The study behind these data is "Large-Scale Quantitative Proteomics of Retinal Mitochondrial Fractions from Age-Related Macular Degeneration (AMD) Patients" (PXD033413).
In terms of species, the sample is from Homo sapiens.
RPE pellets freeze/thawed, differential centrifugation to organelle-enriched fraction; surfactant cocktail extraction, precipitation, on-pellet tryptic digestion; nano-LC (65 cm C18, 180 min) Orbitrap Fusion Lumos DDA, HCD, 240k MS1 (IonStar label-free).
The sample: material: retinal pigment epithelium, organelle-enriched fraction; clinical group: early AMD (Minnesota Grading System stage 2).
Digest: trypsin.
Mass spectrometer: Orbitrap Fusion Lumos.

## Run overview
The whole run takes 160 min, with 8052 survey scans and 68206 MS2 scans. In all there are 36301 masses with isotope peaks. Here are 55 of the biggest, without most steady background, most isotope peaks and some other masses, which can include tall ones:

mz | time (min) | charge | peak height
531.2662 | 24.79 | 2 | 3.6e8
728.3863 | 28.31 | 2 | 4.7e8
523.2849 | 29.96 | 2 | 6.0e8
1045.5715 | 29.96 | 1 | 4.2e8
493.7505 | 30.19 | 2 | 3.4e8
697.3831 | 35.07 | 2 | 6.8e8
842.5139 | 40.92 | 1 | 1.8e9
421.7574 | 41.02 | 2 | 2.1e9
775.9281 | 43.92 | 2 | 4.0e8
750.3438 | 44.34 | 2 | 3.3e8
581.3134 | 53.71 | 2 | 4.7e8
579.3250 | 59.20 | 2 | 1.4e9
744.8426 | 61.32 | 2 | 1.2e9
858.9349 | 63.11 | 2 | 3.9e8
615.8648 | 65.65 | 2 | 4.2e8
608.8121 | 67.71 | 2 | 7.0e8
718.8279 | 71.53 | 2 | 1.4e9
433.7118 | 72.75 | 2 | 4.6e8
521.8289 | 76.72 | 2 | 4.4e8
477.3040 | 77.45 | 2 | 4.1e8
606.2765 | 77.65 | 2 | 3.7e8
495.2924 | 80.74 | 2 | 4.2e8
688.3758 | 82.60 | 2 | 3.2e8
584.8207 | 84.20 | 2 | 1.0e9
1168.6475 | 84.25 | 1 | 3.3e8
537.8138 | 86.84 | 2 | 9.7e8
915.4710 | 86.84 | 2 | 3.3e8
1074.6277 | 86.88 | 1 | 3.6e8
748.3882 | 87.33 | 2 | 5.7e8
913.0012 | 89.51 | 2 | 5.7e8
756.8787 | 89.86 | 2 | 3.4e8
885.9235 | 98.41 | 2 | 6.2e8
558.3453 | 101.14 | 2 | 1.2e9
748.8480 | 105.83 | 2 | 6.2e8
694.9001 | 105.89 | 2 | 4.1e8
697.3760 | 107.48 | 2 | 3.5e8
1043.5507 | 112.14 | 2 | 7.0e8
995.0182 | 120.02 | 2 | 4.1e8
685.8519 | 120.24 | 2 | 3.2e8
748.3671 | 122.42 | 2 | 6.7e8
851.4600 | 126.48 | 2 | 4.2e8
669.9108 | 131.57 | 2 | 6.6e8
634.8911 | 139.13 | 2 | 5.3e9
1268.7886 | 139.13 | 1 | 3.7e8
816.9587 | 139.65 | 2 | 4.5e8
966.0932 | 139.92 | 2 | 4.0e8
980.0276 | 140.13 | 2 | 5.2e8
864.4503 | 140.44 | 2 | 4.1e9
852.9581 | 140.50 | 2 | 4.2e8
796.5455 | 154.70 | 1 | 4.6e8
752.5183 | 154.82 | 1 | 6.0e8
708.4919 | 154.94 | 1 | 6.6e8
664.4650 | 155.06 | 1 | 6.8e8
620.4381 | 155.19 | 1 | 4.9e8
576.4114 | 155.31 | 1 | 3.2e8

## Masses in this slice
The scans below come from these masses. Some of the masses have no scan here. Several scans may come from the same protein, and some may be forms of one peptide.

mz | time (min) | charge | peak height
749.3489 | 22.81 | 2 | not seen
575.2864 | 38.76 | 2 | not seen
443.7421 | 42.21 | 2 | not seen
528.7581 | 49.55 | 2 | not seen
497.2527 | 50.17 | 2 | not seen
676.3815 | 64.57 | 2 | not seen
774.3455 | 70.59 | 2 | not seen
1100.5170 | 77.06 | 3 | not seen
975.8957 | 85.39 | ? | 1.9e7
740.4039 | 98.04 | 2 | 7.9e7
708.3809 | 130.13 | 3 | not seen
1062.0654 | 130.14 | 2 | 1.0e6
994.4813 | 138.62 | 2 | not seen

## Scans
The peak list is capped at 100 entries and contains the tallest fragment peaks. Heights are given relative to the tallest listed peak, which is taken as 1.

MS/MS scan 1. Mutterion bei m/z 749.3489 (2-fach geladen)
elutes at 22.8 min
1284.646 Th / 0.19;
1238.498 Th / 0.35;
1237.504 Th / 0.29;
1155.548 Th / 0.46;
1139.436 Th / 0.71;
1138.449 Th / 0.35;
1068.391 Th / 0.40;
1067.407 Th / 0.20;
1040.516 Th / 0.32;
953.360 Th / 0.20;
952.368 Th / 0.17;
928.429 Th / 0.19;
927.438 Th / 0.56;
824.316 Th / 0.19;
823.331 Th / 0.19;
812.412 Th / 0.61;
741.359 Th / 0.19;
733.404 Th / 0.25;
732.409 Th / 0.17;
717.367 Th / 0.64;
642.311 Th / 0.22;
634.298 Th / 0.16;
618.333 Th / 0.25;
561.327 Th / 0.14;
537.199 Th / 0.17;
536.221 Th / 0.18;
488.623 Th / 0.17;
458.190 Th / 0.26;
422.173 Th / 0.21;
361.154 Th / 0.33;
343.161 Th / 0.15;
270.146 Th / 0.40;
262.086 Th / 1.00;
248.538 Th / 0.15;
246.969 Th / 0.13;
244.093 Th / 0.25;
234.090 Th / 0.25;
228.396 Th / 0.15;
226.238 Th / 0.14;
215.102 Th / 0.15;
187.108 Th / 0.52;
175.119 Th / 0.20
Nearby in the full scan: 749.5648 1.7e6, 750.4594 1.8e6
Top hit: DVQDLDGGKEHER
Estimated confidence: 0.99
Identified fragments:
y1: 175.119
y7: 812.412
y8: 927.438
y9: 1040.516
y10: 1155.548
y11++: 642.311
b2: 215.102
b3: 343.161
b4: 458.190
b9: 928.429
a2: 187.108
Likely co-fragmented peptide: TC[+57.0215]VADESAENC[+57.0215]DK/2 at m/z 749.79, with b2 262.086, b3 361.154, y3 422.173, y7 823.331, y8 952.368, y11 1237.504

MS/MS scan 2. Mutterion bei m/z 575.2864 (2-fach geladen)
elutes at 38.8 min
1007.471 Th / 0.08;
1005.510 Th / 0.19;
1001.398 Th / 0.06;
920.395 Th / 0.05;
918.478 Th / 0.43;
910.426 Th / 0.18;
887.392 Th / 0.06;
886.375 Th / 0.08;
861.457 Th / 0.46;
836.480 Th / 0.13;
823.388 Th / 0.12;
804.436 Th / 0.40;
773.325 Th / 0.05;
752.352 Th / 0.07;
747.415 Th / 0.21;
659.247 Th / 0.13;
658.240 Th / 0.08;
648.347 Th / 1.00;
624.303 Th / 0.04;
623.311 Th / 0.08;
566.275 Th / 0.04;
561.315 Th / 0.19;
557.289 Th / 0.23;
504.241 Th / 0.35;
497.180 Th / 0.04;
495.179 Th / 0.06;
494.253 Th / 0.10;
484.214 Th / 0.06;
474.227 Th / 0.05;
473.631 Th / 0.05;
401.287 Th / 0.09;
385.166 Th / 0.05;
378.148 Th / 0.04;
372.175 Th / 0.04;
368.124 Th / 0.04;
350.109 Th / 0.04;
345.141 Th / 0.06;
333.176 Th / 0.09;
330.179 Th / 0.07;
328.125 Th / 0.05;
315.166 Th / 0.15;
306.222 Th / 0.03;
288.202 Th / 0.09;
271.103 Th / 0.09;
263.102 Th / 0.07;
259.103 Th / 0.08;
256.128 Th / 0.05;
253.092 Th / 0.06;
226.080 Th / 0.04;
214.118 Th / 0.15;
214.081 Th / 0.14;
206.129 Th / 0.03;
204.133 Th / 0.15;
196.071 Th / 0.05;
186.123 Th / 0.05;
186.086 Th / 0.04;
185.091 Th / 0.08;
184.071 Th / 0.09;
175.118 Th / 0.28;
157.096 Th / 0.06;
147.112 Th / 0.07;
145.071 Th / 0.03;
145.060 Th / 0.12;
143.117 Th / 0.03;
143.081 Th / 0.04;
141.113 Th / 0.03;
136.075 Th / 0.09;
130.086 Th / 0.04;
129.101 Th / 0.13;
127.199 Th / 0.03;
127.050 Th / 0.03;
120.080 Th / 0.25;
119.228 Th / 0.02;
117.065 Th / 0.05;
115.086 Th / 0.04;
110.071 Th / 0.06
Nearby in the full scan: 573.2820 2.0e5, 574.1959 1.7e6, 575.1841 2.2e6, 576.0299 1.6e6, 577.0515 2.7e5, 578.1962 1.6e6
Top hit: GSSGGGVSC[+57.0215]IIR
Estimated confidence: 0.99
Identified fragments:
y1: 175.118
y2: 288.202
y3: 401.287
y4: 561.315
y5: 648.347
y6: 747.415
y7: 804.436
y8: 861.457
y9: 918.478
y10: 1005.510
b2: 145.060
y10-H2O++: 494.253
b2-H2O: 127.050
b3-H2O: 214.081
b4-H2O: 271.103
b5-H2O: 328.125
b7-H2O: 484.214
a2: 117.065
precursor-H2O++: 566.275
int. GV-CO: 129.101
int. GV: 157.096
int. GGV: 214.118
int. SGGG: 259.103

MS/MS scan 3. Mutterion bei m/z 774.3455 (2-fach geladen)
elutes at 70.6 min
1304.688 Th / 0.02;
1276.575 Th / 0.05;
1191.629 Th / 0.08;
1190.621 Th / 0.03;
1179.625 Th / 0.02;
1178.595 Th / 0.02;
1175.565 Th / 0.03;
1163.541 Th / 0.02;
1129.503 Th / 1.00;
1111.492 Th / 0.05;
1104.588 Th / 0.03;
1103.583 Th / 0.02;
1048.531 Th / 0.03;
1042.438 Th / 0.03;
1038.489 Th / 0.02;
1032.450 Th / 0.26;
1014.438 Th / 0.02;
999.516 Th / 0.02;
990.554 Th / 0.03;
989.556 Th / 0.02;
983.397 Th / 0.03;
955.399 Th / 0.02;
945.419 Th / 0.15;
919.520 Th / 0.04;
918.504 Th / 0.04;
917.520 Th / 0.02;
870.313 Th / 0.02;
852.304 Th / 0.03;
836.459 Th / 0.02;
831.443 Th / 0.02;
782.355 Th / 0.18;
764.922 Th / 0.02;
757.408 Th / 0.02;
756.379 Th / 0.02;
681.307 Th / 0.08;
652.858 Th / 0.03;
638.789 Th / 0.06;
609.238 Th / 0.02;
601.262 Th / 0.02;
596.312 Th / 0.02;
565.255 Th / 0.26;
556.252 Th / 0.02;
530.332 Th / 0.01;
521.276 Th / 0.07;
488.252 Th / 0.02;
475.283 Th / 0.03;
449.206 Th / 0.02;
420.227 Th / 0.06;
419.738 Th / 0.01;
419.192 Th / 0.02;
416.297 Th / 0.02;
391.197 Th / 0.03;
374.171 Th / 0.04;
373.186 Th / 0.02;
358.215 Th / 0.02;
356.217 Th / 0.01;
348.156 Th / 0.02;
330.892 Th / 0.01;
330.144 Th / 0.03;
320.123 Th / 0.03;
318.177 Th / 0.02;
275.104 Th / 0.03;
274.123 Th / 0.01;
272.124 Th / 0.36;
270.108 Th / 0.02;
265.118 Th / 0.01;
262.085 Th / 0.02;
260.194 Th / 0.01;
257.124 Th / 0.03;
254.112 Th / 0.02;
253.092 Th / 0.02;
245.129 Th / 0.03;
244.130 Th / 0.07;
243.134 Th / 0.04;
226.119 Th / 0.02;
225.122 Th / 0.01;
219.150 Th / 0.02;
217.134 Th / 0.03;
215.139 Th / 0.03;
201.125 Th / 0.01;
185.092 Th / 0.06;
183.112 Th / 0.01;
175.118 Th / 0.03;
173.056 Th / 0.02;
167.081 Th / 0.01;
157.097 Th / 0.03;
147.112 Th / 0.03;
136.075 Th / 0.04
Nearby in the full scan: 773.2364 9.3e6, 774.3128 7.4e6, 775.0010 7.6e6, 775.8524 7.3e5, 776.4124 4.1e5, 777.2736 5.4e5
Top hit: GDVFPSYTC[+57.0215]TC[+57.0215]LK
Estimated confidence: 0.99
Identified fragments:
y1: 147.112
y2: 260.194
y3: 420.227
y4: 521.276
y5: 681.307
y6: 782.355
y7: 945.419
y8: 1032.450
y9: 1129.503
y9++: 565.255
y10: 1276.575
y10++: 638.789
b2: 173.056
b3: 272.124
b4: 419.192
y8-H2O: 1014.438
y9-H2O: 1111.492
y9-H2O++: 556.252
b3-H2O: 254.112
a3: 244.130
a4: 391.197
int. PS-CO: 157.097
int. PS-H2O: 167.081
int. PS: 185.092
int. FP-CO: 217.134
int. FP: 245.129
int. TC[+57.0215]: 262.085
int. YT: 265.118
int. C[+57.0215]L: 274.123
int. PSY-H2O: 330.144
int. PSY: 348.156
int. PSYT: 449.206
int. PSYTC[+57.0215]: 609.238
imm(Y): 136.075

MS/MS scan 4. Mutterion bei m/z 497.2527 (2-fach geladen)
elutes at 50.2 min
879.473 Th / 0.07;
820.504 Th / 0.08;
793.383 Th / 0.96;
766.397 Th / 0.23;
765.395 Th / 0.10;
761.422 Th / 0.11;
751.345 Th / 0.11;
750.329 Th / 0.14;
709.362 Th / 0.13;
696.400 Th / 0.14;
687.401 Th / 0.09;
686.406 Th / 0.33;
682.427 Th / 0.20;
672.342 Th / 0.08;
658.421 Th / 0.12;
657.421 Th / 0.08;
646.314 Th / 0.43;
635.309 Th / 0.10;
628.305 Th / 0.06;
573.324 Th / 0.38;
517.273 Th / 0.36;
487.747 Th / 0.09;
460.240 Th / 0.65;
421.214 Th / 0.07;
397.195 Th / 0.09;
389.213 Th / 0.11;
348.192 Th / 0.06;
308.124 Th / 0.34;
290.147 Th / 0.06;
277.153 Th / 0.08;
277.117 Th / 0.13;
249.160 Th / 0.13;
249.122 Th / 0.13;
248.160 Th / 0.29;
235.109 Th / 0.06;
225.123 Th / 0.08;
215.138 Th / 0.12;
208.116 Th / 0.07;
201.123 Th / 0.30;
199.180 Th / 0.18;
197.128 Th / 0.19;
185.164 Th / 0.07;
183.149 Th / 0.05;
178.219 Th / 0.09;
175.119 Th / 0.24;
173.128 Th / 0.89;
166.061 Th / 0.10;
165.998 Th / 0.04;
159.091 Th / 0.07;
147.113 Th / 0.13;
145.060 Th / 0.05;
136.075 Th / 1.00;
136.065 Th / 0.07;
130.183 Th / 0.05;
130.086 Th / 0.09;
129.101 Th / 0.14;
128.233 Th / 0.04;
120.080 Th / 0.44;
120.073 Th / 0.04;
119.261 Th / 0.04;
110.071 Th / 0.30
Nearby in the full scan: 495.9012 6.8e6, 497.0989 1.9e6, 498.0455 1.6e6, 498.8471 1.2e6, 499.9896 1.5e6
Top hit: SLFEQVDR
Estimated confidence: 0.99
Identified fragments:
y1: 175.119
y2: 290.147
y3: 389.213
y4: 517.273
y5: 646.314
y6: 793.383
y6++: 397.195
b2: 201.123
b3: 348.192
y5-H2O: 628.305
a2: 173.128
imm(F): 120.080
Likely co-fragmented peptide: SGYLLPDTK/2 at m/z 497.26, with b2 145.060, y1 147.113, y2 248.160, b3 308.124, y4 460.240, y5 573.324, y6 686.406

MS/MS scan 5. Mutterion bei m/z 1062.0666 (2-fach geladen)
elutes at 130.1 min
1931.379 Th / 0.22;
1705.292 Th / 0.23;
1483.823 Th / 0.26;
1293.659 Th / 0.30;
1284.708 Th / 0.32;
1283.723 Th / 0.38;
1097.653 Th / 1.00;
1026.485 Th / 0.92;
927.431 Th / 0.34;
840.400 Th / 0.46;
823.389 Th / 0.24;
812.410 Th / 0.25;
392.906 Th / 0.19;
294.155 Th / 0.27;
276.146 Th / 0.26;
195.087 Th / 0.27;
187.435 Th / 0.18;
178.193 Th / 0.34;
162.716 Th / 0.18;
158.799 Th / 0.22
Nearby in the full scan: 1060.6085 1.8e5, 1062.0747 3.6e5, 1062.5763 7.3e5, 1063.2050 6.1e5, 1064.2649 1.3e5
Top hit: HGVSC[+57.0215]VSLWPGIVQTELLK
Estimated confidence: 0.90
Identified fragments:
y10: 1097.653
y11: 1283.723
y13: 1483.823
b2: 195.087
b3: 294.155
b8: 840.400
b9: 1026.485
b12: 1293.659
b3-H2O: 276.146
a8: 812.410

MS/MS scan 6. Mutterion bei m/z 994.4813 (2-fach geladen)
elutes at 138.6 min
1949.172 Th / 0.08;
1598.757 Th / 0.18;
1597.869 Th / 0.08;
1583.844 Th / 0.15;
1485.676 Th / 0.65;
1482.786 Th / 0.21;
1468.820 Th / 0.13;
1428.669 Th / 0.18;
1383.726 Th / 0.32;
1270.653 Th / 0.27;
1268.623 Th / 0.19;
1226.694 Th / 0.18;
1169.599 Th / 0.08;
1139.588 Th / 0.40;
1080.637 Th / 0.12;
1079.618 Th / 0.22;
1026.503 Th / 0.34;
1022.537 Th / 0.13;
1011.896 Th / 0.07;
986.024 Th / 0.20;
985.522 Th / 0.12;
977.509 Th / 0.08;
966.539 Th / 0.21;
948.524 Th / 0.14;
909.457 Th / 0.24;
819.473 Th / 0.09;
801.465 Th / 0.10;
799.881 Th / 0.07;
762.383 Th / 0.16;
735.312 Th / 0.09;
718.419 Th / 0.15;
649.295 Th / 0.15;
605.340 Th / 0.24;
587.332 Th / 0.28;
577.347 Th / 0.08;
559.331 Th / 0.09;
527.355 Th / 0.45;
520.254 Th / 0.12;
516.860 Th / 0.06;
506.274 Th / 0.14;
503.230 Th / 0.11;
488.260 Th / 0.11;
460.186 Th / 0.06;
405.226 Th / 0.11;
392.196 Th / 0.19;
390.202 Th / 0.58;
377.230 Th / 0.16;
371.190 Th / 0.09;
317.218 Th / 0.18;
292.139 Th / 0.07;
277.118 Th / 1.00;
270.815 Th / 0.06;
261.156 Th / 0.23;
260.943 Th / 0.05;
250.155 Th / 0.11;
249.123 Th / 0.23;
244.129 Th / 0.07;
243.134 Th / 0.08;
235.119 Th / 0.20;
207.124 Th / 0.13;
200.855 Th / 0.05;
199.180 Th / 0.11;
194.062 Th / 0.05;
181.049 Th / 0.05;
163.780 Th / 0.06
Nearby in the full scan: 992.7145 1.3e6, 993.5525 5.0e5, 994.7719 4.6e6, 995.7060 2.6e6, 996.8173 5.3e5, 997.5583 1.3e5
Top hit: FELLGC[+57.0215]ELN[-17.0265]GC[+57.0215]ANPLGLK
Estimated confidence: 0.40
Close rivals: FELLGC[+57.0215]ELNGC[+57.0215]AN[-17.0265]PLGLK, 0.35
Same sequence; the site is what is uncertain.
Identified fragments, assuming the first:
y3: 317.218
y5: 527.355
y10: 1026.503
y11: 1139.588
y12: 1268.623
y13: 1428.669
y14: 1485.676
y15: 1598.757
y15++: 799.881
b2: 277.118
b3: 390.202
a2: 249.123
int. LGC[+57.0215]E: 460.186

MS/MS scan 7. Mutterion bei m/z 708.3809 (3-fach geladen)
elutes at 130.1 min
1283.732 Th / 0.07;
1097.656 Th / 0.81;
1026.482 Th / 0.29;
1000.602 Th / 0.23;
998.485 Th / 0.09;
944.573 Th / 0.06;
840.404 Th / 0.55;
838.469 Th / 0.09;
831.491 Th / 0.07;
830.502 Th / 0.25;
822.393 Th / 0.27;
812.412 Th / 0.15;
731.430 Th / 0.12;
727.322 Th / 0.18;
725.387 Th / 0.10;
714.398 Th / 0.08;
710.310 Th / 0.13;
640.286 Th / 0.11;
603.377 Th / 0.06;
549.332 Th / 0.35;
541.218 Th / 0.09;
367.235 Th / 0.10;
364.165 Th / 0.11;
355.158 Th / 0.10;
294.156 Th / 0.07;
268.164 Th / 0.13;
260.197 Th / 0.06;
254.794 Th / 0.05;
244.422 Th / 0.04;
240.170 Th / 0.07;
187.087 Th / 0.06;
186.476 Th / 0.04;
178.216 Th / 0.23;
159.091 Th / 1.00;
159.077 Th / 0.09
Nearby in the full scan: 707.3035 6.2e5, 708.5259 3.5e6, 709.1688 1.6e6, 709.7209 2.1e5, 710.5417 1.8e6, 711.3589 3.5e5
The same neutral mass as scan 5, at another charge and at about the same time. Recurring here: scan 5's b3, b8, b9, y10 and y11.
Top hit: HGVSC[+57.0215]VSLWPGIVQTELLK
Estimated confidence: 0.99
Identified fragments:
y2: 260.197
y5: 603.377
y6: 731.430
y7: 830.502
y9: 1000.602
y10: 1097.656
y10++: 549.332
y11: 1283.732
b3: 294.156
b5: 541.218
b6: 640.286
b7: 727.322
b7++: 364.165
b8: 840.404
b9: 1026.482
y6-NH3: 714.398
b7-H2O++: 355.158
b8-H2O: 822.393
a8: 812.412
a9: 998.485
int. PGI: 268.164
int. PGIV: 367.235
imm(W): 159.091

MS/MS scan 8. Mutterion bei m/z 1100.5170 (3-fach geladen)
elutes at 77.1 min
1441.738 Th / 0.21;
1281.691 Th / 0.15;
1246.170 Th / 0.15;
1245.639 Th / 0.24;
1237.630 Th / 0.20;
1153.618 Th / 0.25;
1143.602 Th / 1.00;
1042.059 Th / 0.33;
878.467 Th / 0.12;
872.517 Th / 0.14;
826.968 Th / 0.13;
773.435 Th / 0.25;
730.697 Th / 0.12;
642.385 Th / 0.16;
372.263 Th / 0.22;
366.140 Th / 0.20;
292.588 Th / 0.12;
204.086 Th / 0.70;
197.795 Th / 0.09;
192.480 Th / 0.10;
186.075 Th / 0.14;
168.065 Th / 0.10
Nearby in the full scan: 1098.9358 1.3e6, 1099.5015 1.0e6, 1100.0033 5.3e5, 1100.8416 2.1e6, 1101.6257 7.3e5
Top hit: TN[+1216.4229]ITLVC[+57.0215]KPGDLESAPVLR
Estimated confidence: 0.90
Identified fragments:
y11: 1153.618
y12: 1281.691
b6: 642.385
b13: 1441.738
HexNAc-2H2O: 168.065
HexNAc-H2O: 186.075
HexNAc: 204.086
HexHexNAc: 366.140
Y0++: 1042.059
Y1++: 1143.602

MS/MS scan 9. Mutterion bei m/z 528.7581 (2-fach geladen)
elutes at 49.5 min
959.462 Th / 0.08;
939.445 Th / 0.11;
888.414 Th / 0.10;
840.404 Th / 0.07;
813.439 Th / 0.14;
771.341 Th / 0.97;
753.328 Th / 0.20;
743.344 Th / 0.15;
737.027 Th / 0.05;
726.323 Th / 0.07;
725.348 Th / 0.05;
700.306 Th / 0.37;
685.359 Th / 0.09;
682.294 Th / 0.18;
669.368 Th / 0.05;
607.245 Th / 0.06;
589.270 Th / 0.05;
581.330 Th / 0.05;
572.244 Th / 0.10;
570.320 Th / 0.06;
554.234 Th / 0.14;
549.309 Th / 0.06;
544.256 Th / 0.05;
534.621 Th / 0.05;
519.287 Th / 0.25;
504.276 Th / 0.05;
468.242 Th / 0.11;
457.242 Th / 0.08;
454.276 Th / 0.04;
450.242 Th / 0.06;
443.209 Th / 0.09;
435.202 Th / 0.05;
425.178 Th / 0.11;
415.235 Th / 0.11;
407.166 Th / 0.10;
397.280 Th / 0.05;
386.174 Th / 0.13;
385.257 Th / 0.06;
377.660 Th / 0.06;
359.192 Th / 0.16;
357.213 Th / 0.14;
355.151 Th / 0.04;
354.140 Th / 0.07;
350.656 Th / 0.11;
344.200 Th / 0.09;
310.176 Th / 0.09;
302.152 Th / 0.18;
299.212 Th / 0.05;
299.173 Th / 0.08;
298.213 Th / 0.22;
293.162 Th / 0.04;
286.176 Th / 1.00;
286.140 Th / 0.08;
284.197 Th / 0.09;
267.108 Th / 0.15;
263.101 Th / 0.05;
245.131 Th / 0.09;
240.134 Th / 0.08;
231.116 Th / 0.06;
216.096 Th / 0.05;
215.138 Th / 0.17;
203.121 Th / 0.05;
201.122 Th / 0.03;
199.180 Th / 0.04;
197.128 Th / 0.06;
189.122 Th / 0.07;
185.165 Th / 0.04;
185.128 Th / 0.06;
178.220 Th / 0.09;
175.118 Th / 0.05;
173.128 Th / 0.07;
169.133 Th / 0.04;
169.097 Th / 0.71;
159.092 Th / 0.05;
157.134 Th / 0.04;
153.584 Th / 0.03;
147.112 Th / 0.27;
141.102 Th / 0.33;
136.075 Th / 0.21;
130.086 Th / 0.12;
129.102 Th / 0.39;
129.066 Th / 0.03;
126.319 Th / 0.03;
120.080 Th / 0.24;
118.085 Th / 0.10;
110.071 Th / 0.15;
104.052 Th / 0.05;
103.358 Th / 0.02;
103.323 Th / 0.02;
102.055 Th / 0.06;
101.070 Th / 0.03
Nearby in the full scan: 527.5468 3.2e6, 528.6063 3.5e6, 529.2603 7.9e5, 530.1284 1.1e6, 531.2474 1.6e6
Top hit: EHSAFQAPAV
Estimated confidence: 0.99
Identified fragments:
y1: 118.085
y2: 189.122
y3: 286.176
y4: 357.213
b2: 267.108
b3: 354.140
b4: 425.178
b5: 572.244
b6: 700.306
b6++: 350.656
b7: 771.341
b7++: 386.174
y5-NH3: 468.242
b4-H2O: 407.166
b5-H2O: 554.234
b6-H2O: 682.294
b7-H2O: 753.328
b7-NH3++: 377.660
a1: 102.055
a7: 743.344
int. AP-CO: 141.102
int. AP: 169.097
int. APA: 240.134
imm(Q): 101.070
imm(H): 110.071
imm(F): 120.080

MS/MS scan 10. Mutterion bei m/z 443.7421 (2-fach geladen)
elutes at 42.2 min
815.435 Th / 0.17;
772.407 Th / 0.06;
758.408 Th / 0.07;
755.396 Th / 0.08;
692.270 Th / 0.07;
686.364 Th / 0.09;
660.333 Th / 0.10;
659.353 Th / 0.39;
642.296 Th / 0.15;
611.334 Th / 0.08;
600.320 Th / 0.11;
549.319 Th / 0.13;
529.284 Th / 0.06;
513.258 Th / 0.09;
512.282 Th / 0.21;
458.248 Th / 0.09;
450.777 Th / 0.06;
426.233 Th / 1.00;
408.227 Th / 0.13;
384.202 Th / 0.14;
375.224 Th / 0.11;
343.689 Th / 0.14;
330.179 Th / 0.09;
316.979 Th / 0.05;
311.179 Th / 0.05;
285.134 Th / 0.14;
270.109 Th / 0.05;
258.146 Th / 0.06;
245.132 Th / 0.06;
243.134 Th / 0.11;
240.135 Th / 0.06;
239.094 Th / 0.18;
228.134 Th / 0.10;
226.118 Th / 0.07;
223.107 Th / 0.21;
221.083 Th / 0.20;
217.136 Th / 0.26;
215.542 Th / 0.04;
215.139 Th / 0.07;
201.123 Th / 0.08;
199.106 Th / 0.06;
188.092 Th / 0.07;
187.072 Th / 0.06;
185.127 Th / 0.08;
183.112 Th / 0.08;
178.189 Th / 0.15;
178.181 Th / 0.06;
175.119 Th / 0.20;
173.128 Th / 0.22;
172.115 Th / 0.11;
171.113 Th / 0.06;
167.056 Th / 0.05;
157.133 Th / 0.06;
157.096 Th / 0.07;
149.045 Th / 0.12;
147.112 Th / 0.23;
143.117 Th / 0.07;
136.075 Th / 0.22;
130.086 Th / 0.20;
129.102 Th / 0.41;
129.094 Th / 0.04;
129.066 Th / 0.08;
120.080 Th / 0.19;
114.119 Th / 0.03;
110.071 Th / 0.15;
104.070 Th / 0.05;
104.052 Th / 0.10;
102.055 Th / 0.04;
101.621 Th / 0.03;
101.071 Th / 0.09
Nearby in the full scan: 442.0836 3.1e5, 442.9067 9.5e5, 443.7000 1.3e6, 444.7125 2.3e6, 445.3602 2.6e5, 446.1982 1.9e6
Top hit: no confident match

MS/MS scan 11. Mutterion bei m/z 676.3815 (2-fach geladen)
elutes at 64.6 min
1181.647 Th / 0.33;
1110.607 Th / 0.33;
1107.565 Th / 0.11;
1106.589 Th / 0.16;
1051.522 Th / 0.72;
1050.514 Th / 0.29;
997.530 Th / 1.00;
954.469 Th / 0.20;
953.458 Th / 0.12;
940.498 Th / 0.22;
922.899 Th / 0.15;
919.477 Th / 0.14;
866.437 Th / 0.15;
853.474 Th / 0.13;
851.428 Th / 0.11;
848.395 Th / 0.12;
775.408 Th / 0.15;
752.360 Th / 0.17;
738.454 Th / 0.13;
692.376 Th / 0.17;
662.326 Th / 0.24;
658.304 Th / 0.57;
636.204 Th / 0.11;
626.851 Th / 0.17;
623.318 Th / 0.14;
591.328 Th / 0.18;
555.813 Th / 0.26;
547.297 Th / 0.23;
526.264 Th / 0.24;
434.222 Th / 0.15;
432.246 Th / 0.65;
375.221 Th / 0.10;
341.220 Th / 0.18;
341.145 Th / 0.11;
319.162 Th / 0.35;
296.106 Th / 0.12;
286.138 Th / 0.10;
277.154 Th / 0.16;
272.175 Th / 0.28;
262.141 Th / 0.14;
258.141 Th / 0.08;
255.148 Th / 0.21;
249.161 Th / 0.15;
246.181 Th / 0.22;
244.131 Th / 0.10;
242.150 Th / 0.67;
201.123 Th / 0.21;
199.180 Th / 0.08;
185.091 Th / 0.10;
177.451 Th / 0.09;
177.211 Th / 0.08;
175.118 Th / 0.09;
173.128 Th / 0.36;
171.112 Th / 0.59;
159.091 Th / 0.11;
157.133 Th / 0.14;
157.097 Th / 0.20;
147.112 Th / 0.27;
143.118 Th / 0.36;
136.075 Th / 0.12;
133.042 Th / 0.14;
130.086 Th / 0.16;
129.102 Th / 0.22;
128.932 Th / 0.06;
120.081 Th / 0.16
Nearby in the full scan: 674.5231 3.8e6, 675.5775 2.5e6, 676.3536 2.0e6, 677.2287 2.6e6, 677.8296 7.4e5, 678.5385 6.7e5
Top hit: VAALGSDLHIEVK
Estimated confidence: 0.99
Identified fragments:
y1: 147.112
y2: 246.181
y3: 375.221
y6: 738.454
y7: 853.474
y8: 940.498
y9: 997.530
y10: 1110.607
y10++: 555.813
y11: 1181.647
y11++: 591.328
y12++: 626.851
b2: 171.112
b3: 242.150
b11: 1106.589
y1-H2O: 129.102
y1-NH3: 130.086
y10-NH3++: 547.297
a2: 143.118

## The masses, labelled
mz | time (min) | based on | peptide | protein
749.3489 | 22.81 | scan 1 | DVQDLDGGKEHER | RUFY1
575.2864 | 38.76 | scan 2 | GSSGGGVSC[+57.0215]IIR | BTN3A3
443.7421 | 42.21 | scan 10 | unknown | -
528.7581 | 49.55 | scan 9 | EHSAFQAPAV | TRAM1
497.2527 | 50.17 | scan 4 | SLFEQVDR | DHRS1
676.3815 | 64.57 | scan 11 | VAALGSDLHIEVK | BTN3A3
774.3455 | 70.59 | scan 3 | GDVFPSYTC[+57.0215]TC[+57.0215]LK | MFGE8
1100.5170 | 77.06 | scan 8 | TN[+1216.4229]ITLVC[+57.0215]KPGDLESAPVLR | IGF2R
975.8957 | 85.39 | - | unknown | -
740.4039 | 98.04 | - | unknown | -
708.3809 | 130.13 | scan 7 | HGVSC[+57.0215]VSLWPGIVQTELLK | DHRS1
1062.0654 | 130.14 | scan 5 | HGVSC[+57.0215]VSLWPGIVQTELLK | DHRS1
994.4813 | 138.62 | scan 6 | FELLGC[+57.0215]ELN[-17.0265]GC[+57.0215]ANPLGLK (only a guess) | MFGE8, if the peptide is right

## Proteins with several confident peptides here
- Scans 2 and 11: 2 peptides of Butyrophilin subfamily 3 member A3 (BTN3A3, O00478). These scans cover residues 143-155 and 212-223 of its 584 residues.
- Scans 4, 5 and 7: 2 peptides of Dehydrogenase/reductase SDR family member 1 (DHRS1, Q96LJ7). These scans cover residues 73-80 and 184-202 of its 313 residues.